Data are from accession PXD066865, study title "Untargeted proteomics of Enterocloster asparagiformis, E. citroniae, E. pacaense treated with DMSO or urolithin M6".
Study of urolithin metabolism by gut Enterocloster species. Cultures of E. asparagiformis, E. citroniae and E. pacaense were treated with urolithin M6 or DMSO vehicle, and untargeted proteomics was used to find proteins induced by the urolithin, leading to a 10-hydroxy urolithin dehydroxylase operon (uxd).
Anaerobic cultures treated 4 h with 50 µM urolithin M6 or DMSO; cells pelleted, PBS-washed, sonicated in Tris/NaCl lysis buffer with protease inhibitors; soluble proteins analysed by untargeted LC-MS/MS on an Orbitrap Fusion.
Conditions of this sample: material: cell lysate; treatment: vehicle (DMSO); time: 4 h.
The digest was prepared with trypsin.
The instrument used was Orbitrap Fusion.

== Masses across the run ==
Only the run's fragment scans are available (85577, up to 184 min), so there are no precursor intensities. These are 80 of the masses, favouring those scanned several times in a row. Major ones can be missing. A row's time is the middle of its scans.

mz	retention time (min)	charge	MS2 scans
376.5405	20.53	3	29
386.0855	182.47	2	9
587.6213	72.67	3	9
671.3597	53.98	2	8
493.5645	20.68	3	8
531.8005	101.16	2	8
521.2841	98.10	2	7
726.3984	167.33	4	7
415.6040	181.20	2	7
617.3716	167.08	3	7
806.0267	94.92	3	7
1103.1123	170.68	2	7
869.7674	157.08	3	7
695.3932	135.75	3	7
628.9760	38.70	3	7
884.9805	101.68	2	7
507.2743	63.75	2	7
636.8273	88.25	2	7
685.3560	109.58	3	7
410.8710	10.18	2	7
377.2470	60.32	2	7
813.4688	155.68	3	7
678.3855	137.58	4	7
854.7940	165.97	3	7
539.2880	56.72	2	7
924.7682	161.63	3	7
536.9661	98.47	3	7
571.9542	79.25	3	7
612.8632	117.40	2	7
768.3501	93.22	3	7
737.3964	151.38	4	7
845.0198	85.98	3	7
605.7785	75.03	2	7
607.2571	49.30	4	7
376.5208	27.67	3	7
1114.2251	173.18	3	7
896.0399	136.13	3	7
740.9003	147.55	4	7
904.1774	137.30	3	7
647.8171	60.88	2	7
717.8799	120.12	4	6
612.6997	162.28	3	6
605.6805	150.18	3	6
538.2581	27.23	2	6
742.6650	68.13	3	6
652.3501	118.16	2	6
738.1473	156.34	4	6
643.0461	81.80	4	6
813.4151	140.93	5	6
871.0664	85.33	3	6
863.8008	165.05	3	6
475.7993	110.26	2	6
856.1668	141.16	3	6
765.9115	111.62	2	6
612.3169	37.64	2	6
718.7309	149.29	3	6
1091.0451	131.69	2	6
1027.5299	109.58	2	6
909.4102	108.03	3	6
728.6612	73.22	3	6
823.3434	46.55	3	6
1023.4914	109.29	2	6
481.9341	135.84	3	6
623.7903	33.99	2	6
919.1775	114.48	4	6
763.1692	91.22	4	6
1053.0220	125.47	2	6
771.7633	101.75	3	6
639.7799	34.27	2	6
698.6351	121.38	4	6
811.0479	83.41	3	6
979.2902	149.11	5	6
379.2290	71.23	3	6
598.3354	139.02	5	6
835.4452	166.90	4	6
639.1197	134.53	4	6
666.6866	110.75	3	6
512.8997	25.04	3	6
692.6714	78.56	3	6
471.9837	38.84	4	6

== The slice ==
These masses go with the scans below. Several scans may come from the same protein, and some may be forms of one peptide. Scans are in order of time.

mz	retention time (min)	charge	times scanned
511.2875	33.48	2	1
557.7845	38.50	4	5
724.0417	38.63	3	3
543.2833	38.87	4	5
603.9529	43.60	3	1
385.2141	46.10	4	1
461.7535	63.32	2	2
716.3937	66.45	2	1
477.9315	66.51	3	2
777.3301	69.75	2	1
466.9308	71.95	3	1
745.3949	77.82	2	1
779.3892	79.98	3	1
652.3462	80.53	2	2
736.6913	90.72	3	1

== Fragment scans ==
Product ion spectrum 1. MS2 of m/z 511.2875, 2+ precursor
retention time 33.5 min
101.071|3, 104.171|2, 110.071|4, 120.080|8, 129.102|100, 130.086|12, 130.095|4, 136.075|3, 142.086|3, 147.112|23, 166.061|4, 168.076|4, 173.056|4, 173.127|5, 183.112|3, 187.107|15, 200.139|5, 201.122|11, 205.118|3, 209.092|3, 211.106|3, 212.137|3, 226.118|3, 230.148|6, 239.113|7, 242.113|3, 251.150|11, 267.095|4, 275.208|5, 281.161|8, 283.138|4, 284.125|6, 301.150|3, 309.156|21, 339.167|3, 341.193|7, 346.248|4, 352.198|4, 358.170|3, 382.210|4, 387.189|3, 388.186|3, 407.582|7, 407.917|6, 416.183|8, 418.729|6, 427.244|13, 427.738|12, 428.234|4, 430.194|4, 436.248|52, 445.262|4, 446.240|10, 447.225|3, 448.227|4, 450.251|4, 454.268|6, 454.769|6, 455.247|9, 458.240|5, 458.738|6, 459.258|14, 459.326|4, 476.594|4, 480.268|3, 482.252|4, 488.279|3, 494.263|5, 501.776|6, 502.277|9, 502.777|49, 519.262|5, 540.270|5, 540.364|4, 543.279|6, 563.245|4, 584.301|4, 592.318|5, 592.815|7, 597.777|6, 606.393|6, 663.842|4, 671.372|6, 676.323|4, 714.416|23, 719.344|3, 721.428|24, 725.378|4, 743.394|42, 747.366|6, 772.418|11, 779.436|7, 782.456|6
Best match: unassigned

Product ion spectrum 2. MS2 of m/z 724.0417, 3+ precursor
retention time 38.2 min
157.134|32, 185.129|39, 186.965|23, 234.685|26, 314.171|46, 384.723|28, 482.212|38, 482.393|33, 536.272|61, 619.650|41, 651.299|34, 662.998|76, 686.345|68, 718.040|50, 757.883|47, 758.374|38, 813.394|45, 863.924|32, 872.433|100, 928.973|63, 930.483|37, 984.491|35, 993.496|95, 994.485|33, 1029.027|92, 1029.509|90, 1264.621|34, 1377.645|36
Best match: IAELTQHLQDNKKDHHSR
Certainty: very likely, 90%
Source protein: Small ribosomal subunit protein uS15 (rpsO, C0CZS0, [Clostridium] asparagiforme)
Ions assigned: 157.134 is a2 | 185.129 is b2 | 314.171 is b3 | 536.272 is y4 | 651.299 is y5 | 686.345 is y17^3+ | 718.040 is precursor-18^3+ | 757.883 is y12^2+ | 813.394 is y13-17^2+ | 863.924 is y14-17^2+ | 872.433 is y14^2+ | 928.973 is y15^2+ | 984.491 is y16-18^2+ | 993.496 is y16^2+ | 1029.027 is y17^2+ | 1264.621 is y10

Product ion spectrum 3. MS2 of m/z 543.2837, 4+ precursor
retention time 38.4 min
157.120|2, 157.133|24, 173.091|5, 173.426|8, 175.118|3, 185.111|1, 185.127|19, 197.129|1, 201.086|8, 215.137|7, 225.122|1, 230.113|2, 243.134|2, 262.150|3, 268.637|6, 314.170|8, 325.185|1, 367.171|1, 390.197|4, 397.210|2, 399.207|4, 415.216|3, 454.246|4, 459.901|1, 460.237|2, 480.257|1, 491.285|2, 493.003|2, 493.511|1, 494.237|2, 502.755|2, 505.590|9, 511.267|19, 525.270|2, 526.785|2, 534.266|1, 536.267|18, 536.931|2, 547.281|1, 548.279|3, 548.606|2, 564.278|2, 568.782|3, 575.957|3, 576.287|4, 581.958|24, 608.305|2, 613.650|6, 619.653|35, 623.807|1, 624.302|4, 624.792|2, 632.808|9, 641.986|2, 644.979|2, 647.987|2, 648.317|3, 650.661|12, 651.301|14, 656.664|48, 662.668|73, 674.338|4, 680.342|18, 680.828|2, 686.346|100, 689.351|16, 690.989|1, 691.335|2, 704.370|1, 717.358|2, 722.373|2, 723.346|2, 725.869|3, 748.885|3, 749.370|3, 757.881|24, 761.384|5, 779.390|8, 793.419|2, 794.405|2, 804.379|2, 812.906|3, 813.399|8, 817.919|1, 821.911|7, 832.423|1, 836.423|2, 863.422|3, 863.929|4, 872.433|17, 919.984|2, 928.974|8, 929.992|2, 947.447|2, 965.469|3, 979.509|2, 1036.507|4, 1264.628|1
Same neutral mass as scan 2, at another charge and at about the same time. The peaks in common include that scan's b2, b3, y4, y5, y12^2+, y14^2+, y15^2+ and y17^3+.
Best match: IAELTQHLQDNKKDHHSR
Certainty: near certain, 99%
Source protein: Small ribosomal subunit protein uS15 (rpsO, C0CZS0, [Clostridium] asparagiforme)
Ions assigned: 157.133 is a2 | 173.091 is internal AE-28 | 175.118 is y1 | 185.127 is b2 | 197.129 is internal LT-18 | 201.086 is internal AE | 215.137 is internal LT | 225.122 is internal EL-18 | 230.113 is internal TQ | 243.134 is internal EL | 262.150 is y2 | 268.637 is y4^2+ | 314.170 is b3 | 367.171 is internal TQH | 390.197 is y6^2+ | 397.210 is b7^2+ | 399.207 is y3 | 415.216 is internal AELT | 454.246 is y7^2+ | 459.901 is y11^3+ | 460.237 is y11^3+ isotope | 480.257 is internal LTQH | 494.237 is internal HLQD | 502.755 is y8-17^2+ | 505.590 is y12^3+ | 511.267 is y8^2+ | 536.267 is y4 | 548.279 is y13^3+ | 568.782 is y9^2+ | 581.958 is y14^3+ | 619.653 is y15^3+ | 623.807 is b11-17^2+ | 624.302 is y10-17^2+ | 632.808 is y10^2+ | 651.301 is y5 | 662.668 is y16^3+ | 680.342 is y11-18^2+ | 686.346 is y17^3+ | 689.351 is y11^2+ | 749.370 is y12-17^2+ | 757.881 is y12^2+ | 761.384 is y6-18 | 779.390 is y6 | 793.419 is b7 | 812.906 is y13-18^2+ | 813.399 is y13-17^2+ | 817.919 is b14^2+ | 821.911 is y13^2+ | 863.422 is y14-18^2+ | 863.929 is y14-17^2+ | 872.433 is y14^2+ | 928.974 is y15^2+

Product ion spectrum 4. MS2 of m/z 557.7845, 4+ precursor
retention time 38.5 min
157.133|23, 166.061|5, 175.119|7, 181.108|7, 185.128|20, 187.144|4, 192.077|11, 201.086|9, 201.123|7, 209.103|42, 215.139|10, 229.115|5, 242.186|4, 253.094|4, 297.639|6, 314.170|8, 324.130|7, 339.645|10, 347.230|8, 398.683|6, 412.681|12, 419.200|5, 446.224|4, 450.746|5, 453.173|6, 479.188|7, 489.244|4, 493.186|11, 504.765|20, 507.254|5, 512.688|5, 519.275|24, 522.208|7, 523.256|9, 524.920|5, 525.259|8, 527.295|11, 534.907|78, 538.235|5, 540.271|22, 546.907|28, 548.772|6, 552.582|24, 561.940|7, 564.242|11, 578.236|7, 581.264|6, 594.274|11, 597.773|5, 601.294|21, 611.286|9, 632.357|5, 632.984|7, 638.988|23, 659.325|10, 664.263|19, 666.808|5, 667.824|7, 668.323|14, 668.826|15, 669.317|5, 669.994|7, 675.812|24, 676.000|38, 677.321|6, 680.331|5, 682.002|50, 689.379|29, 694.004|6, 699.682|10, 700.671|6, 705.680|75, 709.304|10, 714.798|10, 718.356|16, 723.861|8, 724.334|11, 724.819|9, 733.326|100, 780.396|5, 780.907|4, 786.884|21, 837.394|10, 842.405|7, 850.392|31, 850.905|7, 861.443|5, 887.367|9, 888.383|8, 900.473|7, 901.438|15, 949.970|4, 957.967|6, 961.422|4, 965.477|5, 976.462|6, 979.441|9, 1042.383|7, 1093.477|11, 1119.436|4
Best match: unidentified

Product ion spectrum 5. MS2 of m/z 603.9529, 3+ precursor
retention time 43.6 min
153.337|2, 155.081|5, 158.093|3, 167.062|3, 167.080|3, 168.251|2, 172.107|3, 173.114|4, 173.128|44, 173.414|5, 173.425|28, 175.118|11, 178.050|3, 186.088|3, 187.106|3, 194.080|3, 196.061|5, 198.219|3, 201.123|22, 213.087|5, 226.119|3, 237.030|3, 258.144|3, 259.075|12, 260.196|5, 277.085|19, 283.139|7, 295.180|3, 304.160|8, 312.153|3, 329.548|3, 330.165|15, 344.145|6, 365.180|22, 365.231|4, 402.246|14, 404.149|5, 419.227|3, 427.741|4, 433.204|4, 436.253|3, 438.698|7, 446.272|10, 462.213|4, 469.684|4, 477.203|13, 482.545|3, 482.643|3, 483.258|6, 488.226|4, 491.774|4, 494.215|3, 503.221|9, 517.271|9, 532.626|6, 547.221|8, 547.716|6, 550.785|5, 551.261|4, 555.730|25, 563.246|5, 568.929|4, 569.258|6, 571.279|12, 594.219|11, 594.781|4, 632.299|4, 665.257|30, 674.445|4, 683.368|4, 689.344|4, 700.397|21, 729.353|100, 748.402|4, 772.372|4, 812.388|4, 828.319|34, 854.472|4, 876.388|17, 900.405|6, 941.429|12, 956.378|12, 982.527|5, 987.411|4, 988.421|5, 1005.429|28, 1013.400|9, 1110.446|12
Best match: KKDLSQPGQYAC[+58.0055]EER
Certainty: very likely, 90%
Source protein: Phosphate propanoyltransferase (CLOSTASPAR_02636, C0D055, [Clostridium] asparagiforme)
Ions assigned: 158.093 is y1-17 | 175.118 is y1 | 283.139 is internal QPG | 304.160 is y2 | 419.227 is b8-17^2+ | 427.741 is b8^2+ | 433.204 is y3 | 469.684 is y7-18^2+ | 483.258 is b9-17^2+ | 491.774 is b9^2+ | 547.221 is y9-17^2+ | 555.730 is y9^2+ | 594.219 is y4 | 665.257 is y5 | 683.368 is b6-17 | 700.397 is b6 | 828.319 is y6 | 854.472 is b8 | 956.378 is y7 | 982.527 is b9 | 1013.400 is y8 | 1110.446 is y9

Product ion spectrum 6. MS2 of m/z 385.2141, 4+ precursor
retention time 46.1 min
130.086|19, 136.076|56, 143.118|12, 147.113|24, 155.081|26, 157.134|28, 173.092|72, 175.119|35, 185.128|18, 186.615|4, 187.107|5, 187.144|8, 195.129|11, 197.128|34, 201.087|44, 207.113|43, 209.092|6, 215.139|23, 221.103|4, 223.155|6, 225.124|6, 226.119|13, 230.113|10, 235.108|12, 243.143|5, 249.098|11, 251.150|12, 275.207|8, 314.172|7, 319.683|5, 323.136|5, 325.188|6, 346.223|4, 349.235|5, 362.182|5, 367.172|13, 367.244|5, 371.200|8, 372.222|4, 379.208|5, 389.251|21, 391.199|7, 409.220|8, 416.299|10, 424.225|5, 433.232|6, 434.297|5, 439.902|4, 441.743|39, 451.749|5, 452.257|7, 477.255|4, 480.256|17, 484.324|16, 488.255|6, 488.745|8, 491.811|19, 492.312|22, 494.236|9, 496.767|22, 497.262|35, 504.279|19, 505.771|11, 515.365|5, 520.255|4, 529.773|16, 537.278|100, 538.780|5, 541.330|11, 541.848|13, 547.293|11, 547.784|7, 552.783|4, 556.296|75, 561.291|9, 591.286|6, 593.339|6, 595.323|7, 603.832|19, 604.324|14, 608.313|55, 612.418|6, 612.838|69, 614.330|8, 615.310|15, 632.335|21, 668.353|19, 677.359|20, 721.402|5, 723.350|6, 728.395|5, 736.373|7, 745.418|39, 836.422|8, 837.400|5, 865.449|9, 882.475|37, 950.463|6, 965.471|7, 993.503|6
Compared with scan 2, this peptide measures about 632.28 Da lighter. Recurring here: scan 2's b2 and b3. Shifted by that mass, divided by the ion's charge: scan 2's y10 to 632.335 (y5 here), y12^2+ to 441.743 (y7^2+ here), y14^2+ to 556.296 (y9^2+ here), y15^2+ to 612.838 (y10^2+ here), y16^2+ to 677.359 (y11^2+ here).
Best match: IAELTQHLQDNKK
Certainty: near certain, 99%
Source protein: Small ribosomal subunit protein uS15 (rpsO, C0CZS0, [Clostridium] asparagiforme)
Ions assigned: 130.086 is y1-17 | 147.113 is y1 | 157.134 is a2 | 173.092 is internal AE-28 | 185.128 is b2 | 186.615 is y3-17^2+ | 187.144 is internal LT-28 | 195.129 is y3^2+ | 197.128 is internal LT-18 | 201.087 is internal AE | 215.139 is internal LT | 223.155 is internal HL-28 | 230.113 is internal TQ | 243.143 is internal NK | 251.150 is internal HL | 275.207 is y2 | 314.172 is b3 | 367.172 is internal TQH | 371.200 is y9^3+ | 372.222 is y3-17 | 379.208 is internal QHL | 389.251 is y3 | 433.232 is y7-17^2+ | 441.743 is y7^2+ | 480.256 is internal LTQH | 494.236 is internal HLQD | 496.767 is y8-18^2+ | 497.262 is y8-17^2+ | 504.279 is y4 | 505.771 is y8^2+ | 547.293 is y9-18^2+ | 547.784 is y9-17^2+ | 556.296 is y9^2+ | 603.832 is y10-18^2+ | 604.324 is y10-17^2+ | 612.838 is y10^2+ | 614.330 is y5-18 | 615.310 is y5-17 | 632.335 is y5 | 668.353 is y11-18^2+ | 677.359 is y11^2+ | 728.395 is y6-17 | 745.418 is y6 | 865.449 is y7-17 | 882.475 is y7 | 993.503 is y8-17

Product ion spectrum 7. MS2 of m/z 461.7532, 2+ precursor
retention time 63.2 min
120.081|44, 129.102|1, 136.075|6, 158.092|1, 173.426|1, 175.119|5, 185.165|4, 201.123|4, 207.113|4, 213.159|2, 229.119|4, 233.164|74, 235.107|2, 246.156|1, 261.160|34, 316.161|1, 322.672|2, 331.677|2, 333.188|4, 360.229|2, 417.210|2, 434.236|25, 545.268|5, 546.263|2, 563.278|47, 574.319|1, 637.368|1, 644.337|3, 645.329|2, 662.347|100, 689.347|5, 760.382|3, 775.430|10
Best match: FLVETSAR
Certainty: near certain, 99%
Source protein: Phosphate propanoyltransferase (CLOSTASPAR_02636, C0D055, [Clostridium] asparagiforme)
Ions assigned: 120.081 is imm F | 158.092 is y1-17 | 175.119 is y1 | 185.165 is internal LV-28 | 201.123 is internal VE-28 | 213.159 is internal LV | 229.119 is internal VE | 233.164 is a2 | 246.156 is y2 | 261.160 is b2 | 316.161 is y3-17 | 322.672 is y6-18^2+ | 331.677 is y6^2+ | 333.188 is y3 | 360.229 is b3 | 417.210 is y4-17 | 434.236 is y4 | 545.268 is y5-18 | 563.278 is y5 | 644.337 is y6-18 | 662.347 is y6 | 775.430 is y7

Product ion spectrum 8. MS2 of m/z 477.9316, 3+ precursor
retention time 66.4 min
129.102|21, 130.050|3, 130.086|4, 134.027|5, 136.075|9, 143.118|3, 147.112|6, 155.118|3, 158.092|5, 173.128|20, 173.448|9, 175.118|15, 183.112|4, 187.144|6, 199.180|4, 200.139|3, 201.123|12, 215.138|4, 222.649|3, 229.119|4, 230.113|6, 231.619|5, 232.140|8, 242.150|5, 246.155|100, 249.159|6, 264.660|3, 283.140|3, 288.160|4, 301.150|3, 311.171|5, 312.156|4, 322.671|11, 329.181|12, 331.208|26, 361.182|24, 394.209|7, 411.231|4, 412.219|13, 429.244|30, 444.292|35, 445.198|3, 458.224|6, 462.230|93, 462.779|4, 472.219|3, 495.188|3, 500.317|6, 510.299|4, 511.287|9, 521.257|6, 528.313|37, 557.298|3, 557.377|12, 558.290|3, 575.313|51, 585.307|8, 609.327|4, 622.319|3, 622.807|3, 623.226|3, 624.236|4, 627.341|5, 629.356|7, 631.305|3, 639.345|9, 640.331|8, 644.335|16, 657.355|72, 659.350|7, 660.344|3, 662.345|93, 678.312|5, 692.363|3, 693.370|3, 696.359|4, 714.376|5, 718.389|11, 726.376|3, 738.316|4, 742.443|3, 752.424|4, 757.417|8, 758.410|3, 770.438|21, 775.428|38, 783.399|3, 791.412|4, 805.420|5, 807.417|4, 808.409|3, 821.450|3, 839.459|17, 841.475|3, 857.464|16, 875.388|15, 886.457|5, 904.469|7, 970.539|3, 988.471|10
Best match: KATQVELSLTDAR
Certainty: near certain, 99%
Source protein: Phosphate propanoyltransferase (CLOSTASPAR_02636, C0D055, [Clostridium] asparagiforme)
Ions assigned: 158.092 is y1-17 | 173.128 is internal LS-28 | 175.118 is y1 | 183.112 is b2-17 | 187.144 is internal LT-28 | 200.139 is b2 | 201.123 is internal LS | 215.138 is internal LT | 229.119 is internal VE | 230.113 is internal TQ | 231.619 is y4^2+ | 246.155 is y2 | 264.660 is b5^2+ | 283.140 is internal ATQ-18 | 288.160 is y5^2+ | 301.150 is internal ATQ | 322.671 is y6-18^2+ | 329.181 is b6^2+ | 361.182 is y3 | 411.231 is b4-18 | 412.219 is b4-17 | 429.244 is b4 | 445.198 is y4-17 | 458.224 is internal TQVE | 462.230 is y4 | 500.317 is a5 | 510.299 is b5-18 | 511.287 is b5-17 | 528.313 is b5 | 557.298 is y5-18 | 558.290 is y5-17 | 575.313 is y5 | 585.307 is b11-17^2+ | 629.356 is a6 | 639.345 is b6-18 | 640.331 is b6-17 | 644.335 is y6-18 | 657.355 is b6 | 662.345 is y6 | 742.443 is a7 | 752.424 is b7-18 | 757.417 is y7-18 | 758.410 is y7-17 | 770.438 is b7 | 775.428 is y7 | 839.459 is b8-18 | 857.464 is b8 | 886.457 is y8-18 | 904.469 is y8

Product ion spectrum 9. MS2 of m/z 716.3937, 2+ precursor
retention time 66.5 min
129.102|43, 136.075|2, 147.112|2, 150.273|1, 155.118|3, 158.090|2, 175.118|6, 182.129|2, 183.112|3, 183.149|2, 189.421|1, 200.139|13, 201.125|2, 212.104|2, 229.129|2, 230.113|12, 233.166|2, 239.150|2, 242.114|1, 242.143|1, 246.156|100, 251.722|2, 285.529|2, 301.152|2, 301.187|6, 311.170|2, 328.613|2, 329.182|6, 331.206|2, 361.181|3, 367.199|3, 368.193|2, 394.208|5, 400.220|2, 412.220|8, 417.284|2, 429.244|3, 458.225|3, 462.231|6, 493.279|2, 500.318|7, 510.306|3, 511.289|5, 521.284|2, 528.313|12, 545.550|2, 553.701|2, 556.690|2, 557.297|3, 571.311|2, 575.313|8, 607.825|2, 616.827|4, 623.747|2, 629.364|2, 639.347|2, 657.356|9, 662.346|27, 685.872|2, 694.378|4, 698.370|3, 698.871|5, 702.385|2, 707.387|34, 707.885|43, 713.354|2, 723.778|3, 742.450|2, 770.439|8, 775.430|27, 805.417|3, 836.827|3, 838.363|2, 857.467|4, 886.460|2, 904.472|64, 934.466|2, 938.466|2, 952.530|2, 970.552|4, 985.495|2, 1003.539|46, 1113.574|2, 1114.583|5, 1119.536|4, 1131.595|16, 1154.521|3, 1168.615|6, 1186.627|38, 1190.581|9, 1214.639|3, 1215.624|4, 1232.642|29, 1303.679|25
The same neutral mass as scan 8, at another charge and at about the same time. Recurring here: scan 8's y1, y2, y3, y4, y5, y6, y7 and y8.
Best match: KATQVELSLTDAR
Certainty: near certain, 99%
Source protein: Phosphate propanoyltransferase (CLOSTASPAR_02636, C0D055, [Clostridium] asparagiforme)
Ions assigned: 158.090 is y1-17 | 175.118 is y1 | 182.129 is b2-18 | 183.112 is b2-17 | 200.139 is b2 | 201.125 is internal LS | 212.104 is internal TQ-18 | 229.129 is y2-17 | 230.113 is internal TQ | 246.156 is y2 | 301.152 is internal ATQ | 301.187 is b3 | 329.182 is b6^2+ | 361.181 is y3 | 400.220 is internal ATQV | 412.220 is b4-17 | 429.244 is b4 | 458.225 is internal TQVE | 462.231 is y4 | 500.318 is a5 | 510.306 is b5-18 | 511.289 is b5-17 | 528.313 is b5 | 557.297 is y5-18 | 575.313 is y5 | 607.825 is y11-18^2+ | 616.827 is y11^2+ | 629.364 is a6 | 639.347 is b6-18 | 657.356 is b6 | 662.346 is y6 | 707.387 is precursor-18^2+ | 707.885 is precursor-17^2+ | 770.439 is b7 | 775.430 is y7 | 857.467 is b8 | 886.460 is y8-18 | 904.472 is y8 | 970.552 is b9 | 1003.539 is y9 | 1131.595 is y10 | 1168.615 is b11-18 | 1186.627 is b11 | 1214.639 is y11-18 | 1215.624 is y11-17 | 1232.642 is y11 | 1303.679 is y12

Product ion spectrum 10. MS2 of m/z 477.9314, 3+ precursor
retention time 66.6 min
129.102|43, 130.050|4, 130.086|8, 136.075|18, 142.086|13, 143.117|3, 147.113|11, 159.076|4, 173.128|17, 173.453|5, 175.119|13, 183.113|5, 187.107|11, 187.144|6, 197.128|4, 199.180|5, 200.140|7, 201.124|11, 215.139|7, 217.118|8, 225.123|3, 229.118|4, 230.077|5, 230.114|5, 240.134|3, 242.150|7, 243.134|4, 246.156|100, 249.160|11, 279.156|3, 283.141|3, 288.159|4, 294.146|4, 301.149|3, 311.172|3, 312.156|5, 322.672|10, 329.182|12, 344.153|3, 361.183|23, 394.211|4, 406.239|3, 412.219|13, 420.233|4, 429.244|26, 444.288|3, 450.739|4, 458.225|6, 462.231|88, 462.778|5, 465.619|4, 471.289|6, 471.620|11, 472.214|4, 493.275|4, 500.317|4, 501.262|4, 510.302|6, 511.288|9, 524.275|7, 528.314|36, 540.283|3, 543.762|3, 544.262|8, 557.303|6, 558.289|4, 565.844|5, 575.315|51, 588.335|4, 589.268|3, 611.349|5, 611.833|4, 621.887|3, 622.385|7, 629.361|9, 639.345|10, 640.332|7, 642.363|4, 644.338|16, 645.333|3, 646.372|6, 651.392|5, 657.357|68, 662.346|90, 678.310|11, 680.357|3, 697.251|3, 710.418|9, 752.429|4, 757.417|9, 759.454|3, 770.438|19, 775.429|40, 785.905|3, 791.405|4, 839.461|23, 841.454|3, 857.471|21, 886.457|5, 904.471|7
Same neutral mass as scan 9, in a different charge state and at about the same time. Shared peaks include scan 9's y1, y2, y3, y4, y5, y6, y7 and y8.
Best match: KATQVELSLTDAR
Certainty: near certain, 99%
Source protein: Phosphate propanoyltransferase (CLOSTASPAR_02636, C0D055, [Clostridium] asparagiforme)
Ions assigned: 173.128 is internal LS-28 | 175.119 is y1 | 183.113 is b2-17 | 187.144 is internal LT-28 | 197.128 is internal LT-18 | 200.140 is b2 | 201.124 is internal LS | 215.139 is internal LT | 225.123 is internal EL-18 | 229.118 is internal VE | 230.114 is internal TQ | 243.134 is internal EL | 246.156 is y2 | 279.156 is y5-18^2+ | 283.141 is internal ATQ-18 | 288.159 is y5^2+ | 301.149 is internal ATQ | 322.672 is y6-18^2+ | 329.182 is b6^2+ | 344.153 is y3-17 | 361.183 is y3 | 412.219 is b4-17 | 420.233 is b8-18^2+ | 429.244 is b4 | 458.225 is internal TQVE | 462.231 is y4 | 500.317 is a5 | 510.302 is b5-18 | 511.288 is b5-17 | 528.314 is b5 | 557.303 is y5-18 | 558.289 is y5-17 | 575.315 is y5 | 629.361 is a6 | 639.345 is b6-18 | 640.332 is b6-17 | 644.338 is y6-18 | 657.357 is b6 | 662.346 is y6 | 752.429 is b7-18 | 757.417 is y7-18 | 770.438 is b7 | 775.429 is y7 | 839.461 is b8-18 | 857.471 is b8 | 886.457 is y8-18 | 904.471 is y8

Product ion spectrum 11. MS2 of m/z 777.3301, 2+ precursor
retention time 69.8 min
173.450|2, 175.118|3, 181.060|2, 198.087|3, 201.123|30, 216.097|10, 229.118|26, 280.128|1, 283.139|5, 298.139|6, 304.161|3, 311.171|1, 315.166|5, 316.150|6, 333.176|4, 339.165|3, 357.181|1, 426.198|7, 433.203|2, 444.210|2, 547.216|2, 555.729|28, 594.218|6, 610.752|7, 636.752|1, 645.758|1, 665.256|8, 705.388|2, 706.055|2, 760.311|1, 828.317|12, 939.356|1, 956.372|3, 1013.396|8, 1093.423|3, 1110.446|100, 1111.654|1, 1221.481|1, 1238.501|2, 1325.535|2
Against scan 5, this peptide measures about 256.19 Da lighter. Recurring here: scan 5's y3, y4, y5, y6, y7, y8, y9 and y9^2+. Moved by the same mass: scan 5's b6 to 444.210 (b4 here).
Best match: DLSQPGQYAC[+58.0055]EER
Certainty: very likely, 90%
Source protein: Phosphate propanoyltransferase (CLOSTASPAR_02636, C0D055, [Clostridium] asparagiforme)
Ions assigned: 175.118 is y1 | 198.087 is internal SQ-18 | 201.123 is a2 | 216.097 is internal SQ | 229.118 is b2 | 283.139 is internal QPG | 298.139 is b3-18 | 304.161 is y2 | 316.150 is b3 | 426.198 is b4-18 | 433.203 is y3 | 444.210 is b4 | 547.216 is y9-17^2+ | 555.729 is y9^2+ | 594.218 is y4 | 610.752 is y10-18^2+ | 665.256 is y5 | 828.317 is y6 | 939.356 is y7-17 | 956.372 is y7 | 1013.396 is y8 | 1093.423 is y9-17 | 1110.446 is y9 | 1221.481 is y10-17 | 1238.501 is y10 | 1325.535 is y11

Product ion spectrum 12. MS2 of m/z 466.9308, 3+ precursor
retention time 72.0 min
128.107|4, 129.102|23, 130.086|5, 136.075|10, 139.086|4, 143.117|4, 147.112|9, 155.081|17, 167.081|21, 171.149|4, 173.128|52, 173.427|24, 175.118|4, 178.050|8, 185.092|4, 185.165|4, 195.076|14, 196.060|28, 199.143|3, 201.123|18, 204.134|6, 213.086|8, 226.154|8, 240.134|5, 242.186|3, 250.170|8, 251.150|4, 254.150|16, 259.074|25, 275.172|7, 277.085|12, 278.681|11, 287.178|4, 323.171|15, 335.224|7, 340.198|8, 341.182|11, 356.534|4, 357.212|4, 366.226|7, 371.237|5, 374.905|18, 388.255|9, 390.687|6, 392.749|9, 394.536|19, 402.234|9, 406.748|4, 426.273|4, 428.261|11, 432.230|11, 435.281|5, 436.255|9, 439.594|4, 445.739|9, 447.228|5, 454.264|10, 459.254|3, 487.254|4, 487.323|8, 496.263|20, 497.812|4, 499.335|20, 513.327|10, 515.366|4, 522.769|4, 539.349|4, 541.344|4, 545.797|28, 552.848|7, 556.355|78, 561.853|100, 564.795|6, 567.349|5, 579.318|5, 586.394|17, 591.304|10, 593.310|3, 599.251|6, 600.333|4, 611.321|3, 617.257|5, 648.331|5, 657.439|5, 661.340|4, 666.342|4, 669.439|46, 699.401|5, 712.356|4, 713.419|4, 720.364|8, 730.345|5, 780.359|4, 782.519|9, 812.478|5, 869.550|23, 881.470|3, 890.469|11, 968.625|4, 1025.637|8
Best match: EM(+15.99)PGVSILGPVRK
Certainty: near certain, 99%
Source protein: Phosphate propanoyltransferase (CLOSTASPAR_02636, C0D055, [Clostridium] asparagiforme)
Ions assigned: 129.102 is y1-18 | 130.086 is y1-17 | 147.112 is y1 | 213.086 is b2-64 | 250.170 is y4^2+ | 254.150 is internal PGV | 259.074 is b2-18 | 277.085 is b2 | 278.681 is y5^2+ | 335.224 is y6^2+ | 341.182 is internal PGVS | 357.212 is internal GVSI | 374.905 is y11^3+ | 426.273 is y8-18^2+ | 435.281 is y8^2+ | 454.264 is internal PGVSI | 499.335 is y4 | 513.327 is y10^2+ | 552.848 is y11-18^2+ | 556.355 is y5 | 561.853 is y11^2+ | 567.349 is internal PGVSIL | 599.251 is b6-18 | 617.257 is b6 | 666.342 is b7-64 | 669.439 is y6 | 730.345 is b7 | 782.519 is y7 | 869.550 is y8 | 968.625 is y9 | 1025.637 is y10
Probable co-eluting peptide: IKKDDLVVVIAGK (3+), giving 204.134 is y2 | 242.186 is b2 | 275.172 is y3 | 388.255 is y4 | 487.323 is y5 | 586.394 is y6 | 600.333 is b5 | 713.419 is b6

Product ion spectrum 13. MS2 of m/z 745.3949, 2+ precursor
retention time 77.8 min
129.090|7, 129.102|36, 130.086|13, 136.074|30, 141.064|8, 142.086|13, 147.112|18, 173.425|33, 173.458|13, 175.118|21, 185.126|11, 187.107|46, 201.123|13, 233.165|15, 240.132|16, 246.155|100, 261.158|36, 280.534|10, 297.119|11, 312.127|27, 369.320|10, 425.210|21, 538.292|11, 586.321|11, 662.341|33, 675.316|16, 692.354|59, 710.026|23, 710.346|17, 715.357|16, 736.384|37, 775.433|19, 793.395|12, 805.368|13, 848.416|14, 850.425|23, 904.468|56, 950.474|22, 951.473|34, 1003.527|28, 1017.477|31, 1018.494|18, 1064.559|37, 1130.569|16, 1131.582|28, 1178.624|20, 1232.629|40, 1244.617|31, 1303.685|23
Compared with scan 8, the neutral mass is about 58.00 Da heavier. Shared peaks include that scan's y1, y2, y6, y7 and y8. Moved by the same mass: that scan's b5 to 586.321, b6 to 715.357.
Best match: K(+58.01)ATQVELSLTDAR
Certainty: likely, 75%
Source protein: Phosphate propanoyltransferase (CLOSTASPAR_02636, C0D055, [Clostridium] asparagiforme), if the peptide is right
Ions assigned: 175.118 is y1 | 240.132 is b2-18 | 246.155 is y2 | 586.321 is b5 | 662.341 is y6 | 715.357 is b6 | 736.384 is precursor-18^2+ | 775.433 is y7 | 904.468 is y8 | 1003.527 is y9 | 1131.582 is y10 | 1232.629 is y11 | 1244.617 is b11 | 1303.685 is y12

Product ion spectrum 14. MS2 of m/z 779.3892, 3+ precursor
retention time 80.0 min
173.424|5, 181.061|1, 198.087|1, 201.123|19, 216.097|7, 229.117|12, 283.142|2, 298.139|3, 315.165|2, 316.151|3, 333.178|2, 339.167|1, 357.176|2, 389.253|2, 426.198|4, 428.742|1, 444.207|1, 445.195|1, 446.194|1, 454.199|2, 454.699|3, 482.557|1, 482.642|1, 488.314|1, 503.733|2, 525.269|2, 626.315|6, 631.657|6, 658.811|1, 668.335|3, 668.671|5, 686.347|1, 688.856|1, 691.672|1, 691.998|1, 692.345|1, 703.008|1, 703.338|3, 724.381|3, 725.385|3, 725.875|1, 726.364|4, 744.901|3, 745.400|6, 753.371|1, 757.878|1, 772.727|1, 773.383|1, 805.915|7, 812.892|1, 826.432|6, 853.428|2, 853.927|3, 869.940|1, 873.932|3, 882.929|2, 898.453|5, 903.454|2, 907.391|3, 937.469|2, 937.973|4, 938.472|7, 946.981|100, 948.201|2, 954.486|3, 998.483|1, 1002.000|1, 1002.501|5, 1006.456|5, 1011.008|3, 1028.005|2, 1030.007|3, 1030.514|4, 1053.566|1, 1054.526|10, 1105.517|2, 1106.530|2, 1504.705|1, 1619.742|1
Compared with scan 11, the neutral mass is about 782.50 Da heavier. Shared peaks include that scan's b2, b3 and b4. Moved by the same mass, divided by the ion's charge: that scan's y9^2+ to 946.981 (y17^2+ here).
Best match: DLSQPGQYAC[+58.0055]EERVTIVGGKK
Certainty: very likely, 90%
Source protein: Phosphate propanoyltransferase (CLOSTASPAR_02636, C0D055, [Clostridium] asparagiforme)
Ions assigned: 198.087 is internal SQ-18 | 201.123 is a2 | 216.097 is internal SQ | 229.117 is b2 | 283.142 is internal QPG | 298.139 is b3-18 | 316.151 is b3 | 389.253 is y4 | 426.198 is b4-18 | 444.207 is b4 | 488.314 is y5 | 688.856 is y12^2+ | 724.381 is y13^2+ | 773.383 is precursor-18^3+ | 805.915 is y14^2+ | 869.940 is y15^2+ | 898.453 is y16^2+ | 937.973 is y17-18^2+ | 938.472 is y17-17^2+ | 946.981 is y17^2+ | 1002.000 is y18-18^2+ | 1002.501 is y18-17^2+ | 1011.008 is y18^2+ | 1054.526 is y19^2+

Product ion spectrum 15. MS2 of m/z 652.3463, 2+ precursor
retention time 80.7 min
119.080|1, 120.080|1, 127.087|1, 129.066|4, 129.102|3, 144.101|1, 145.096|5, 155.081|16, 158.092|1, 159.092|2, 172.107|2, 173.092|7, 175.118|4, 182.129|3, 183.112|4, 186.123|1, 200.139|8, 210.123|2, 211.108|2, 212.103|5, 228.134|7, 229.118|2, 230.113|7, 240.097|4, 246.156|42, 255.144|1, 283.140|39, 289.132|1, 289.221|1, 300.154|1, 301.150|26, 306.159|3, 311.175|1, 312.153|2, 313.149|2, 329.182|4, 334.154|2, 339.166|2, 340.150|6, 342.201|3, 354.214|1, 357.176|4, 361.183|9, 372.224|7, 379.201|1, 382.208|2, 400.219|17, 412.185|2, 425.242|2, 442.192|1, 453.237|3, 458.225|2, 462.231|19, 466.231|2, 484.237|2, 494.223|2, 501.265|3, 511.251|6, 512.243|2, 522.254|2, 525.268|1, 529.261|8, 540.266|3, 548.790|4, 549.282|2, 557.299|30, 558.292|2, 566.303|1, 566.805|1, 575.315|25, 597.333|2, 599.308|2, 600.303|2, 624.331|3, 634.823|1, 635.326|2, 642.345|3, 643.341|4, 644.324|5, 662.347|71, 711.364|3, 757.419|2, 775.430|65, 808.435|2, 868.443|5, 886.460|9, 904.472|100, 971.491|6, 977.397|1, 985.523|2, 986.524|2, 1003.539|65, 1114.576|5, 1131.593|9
Compared with scan 10, this peptide measures about 128.09 Da lighter. Shared peaks include scan 10's y1, y2, y3, y4, y5, y6, y7 and y8. Shifted by that mass: scan 10's b4 to 301.150 (b3 here), b5 to 400.219 (b4 here), b6 to 529.261 (b5 here), b7 to 642.345 (b6 here).
Best match: ATQVELSLTDAR
Certainty: near certain, 99%
Source protein: Phosphate propanoyltransferase (CLOSTASPAR_02636, C0D055, [Clostridium] asparagiforme)
Ions assigned: 145.096 is a2 | 155.081 is b2-18 | 158.092 is y1-17 | 173.092 is b2 | 175.118 is y1 | 200.139 is internal QV-28 | 211.108 is internal VE-18 | 212.103 is internal TQ-18 | 228.134 is internal QV | 229.118 is internal VE | 230.113 is internal TQ | 246.156 is y2 | 283.140 is b3-18 | 301.150 is b3 | 329.182 is internal TQV | 339.166 is internal QVE-18 | 342.201 is internal VEL | 357.176 is internal QVE | 361.183 is y3 | 372.224 is a4 | 382.208 is b4-18 | 400.219 is b4 | 458.225 is internal TQVE | 462.231 is y4 | 501.265 is a5 | 511.251 is b5-18 | 529.261 is b5 | 557.299 is y5-18 | 558.292 is y5-17 | 566.303 is y10^2+ | 566.805 is y10^2+ isotope | 575.315 is y5 | 624.331 is b6-18 | 642.345 is b6 | 643.341 is precursor-18^2+ | 662.347 is y6 | 711.364 is b7-18 | 757.419 is y7-18 | 775.430 is y7 | 886.460 is y8-18 | 904.472 is y8 | 985.523 is y9-18 | 986.524 is y9-18 isotope | 1003.539 is y9 | 1114.576 is y10-17 | 1131.593 is y10

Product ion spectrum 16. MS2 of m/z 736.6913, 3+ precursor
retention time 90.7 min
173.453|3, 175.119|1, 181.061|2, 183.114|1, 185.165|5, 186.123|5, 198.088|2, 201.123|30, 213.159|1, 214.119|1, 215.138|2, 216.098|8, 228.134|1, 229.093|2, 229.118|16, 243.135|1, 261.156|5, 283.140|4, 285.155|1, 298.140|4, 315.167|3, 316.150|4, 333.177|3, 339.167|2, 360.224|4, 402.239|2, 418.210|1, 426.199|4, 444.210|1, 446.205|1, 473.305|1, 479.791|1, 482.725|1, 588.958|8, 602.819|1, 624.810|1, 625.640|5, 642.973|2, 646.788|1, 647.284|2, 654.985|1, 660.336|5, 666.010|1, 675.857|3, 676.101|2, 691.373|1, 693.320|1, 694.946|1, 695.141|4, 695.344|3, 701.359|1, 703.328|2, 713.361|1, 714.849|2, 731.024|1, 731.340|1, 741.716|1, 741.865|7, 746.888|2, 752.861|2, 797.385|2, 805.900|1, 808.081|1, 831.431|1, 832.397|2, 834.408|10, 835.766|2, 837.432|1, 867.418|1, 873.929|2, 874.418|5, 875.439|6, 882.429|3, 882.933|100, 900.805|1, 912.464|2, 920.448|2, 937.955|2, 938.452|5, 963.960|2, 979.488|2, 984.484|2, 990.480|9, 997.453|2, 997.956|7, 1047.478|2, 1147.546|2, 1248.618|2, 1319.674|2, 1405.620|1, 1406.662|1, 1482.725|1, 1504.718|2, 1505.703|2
Against scan 14, the neutral mass is about 128.09 Da lighter. The peaks in common include scan 14's b2, b3 and b4. Shifted by that mass, divided by the ion's charge: that scan's y4 to 261.156 (y3 here), y5 to 360.224 (y4 here), y12^2+ to 624.810 (y11^2+ here), y13^2+ to 660.336 (y12^2+ here), y14^2+ to 741.865 (y13^2+ here).
Best match: DLSQPGQYAC[+58.0055]EERVTIVGGK
Certainty: very likely, 90%
Source protein: Phosphate propanoyltransferase (CLOSTASPAR_02636, C0D055, [Clostridium] asparagiforme)
Ions assigned: 185.165 is internal IV-28 | 186.123 is y2-18 | 198.088 is internal SQ-18 | 201.123 is a2 | 213.159 is internal IV | 214.119 is internal VGG | 215.138 is internal TI | 216.098 is internal SQ | 229.118 is b2 | 261.156 is y3 | 283.140 is internal QPG | 298.140 is b3-18 | 316.150 is b3 | 360.224 is y4 | 426.199 is b4-18 | 444.210 is b4 | 446.205 is internal PGQY | 473.305 is y5 | 479.791 is y9^2+ | 624.810 is y11^2+ | 660.336 is y12^2+ | 731.024 is precursor-17^3+ | 741.865 is y13^2+ | 797.385 is y14-17^2+ | 805.900 is y14^2+ | 834.408 is y15^2+ | 873.929 is y16-18^2+ | 874.418 is y16-17^2+ | 882.933 is y16^2+ | 937.955 is y17-18^2+ | 938.452 is y17-17^2+ | 990.480 is y18^2+ | 1248.618 is y11 | 1319.674 is y12 | 1482.725 is y13

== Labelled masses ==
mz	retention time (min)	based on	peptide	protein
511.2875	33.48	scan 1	not assigned	-
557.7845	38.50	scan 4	not assigned	-
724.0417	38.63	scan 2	IAELTQHLQDNKKDHHSR	rpsO
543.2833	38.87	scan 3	IAELTQHLQDNKKDHHSR	rpsO
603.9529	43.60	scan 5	KKDLSQPGQYAC[+58.0055]EER	Phosphate propanoyltransferase (C0D055)
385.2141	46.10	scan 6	IAELTQHLQDNKK	rpsO
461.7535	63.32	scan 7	FLVETSAR	Phosphate propanoyltransferase (C0D055)
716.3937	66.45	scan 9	KATQVELSLTDAR	Phosphate propanoyltransferase (C0D055)
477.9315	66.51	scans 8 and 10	KATQVELSLTDAR	Phosphate propanoyltransferase (C0D055)
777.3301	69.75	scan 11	DLSQPGQYAC[+58.0055]EER	Phosphate propanoyltransferase (C0D055)
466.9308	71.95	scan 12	EM(+15.99)PGVSILGPVRK	Phosphate propanoyltransferase (C0D055)
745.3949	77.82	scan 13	K(+58.01)ATQVELSLTDAR (uncertain)	Phosphate propanoyltransferase (C0D055), if the peptide is right
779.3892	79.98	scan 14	DLSQPGQYAC[+58.0055]EERVTIVGGKK	Phosphate propanoyltransferase (C0D055)
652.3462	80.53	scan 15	ATQVELSLTDAR	Phosphate propanoyltransferase (C0D055)
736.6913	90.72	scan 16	DLSQPGQYAC[+58.0055]EERVTIVGGK	Phosphate propanoyltransferase (C0D055)

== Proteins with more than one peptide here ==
- Scans 2, 3 and 6: 2 peptides of Small ribosomal subunit protein uS15 (rpsO, C0CZS0, [Clostridium] asparagiforme). These scans cover residues 63-80 of its 116 residues.
- Scans 5, 7, 8, 9, 10, 11, 12, 14, 15 and 16: 8 peptides of Phosphate propanoyltransferase (CLOSTASPAR_02636, C0D055, [Clostridium] asparagiforme). These scans cover residues 3-10 and 32-79 of its 189 residues. Scan 13 may belong here too.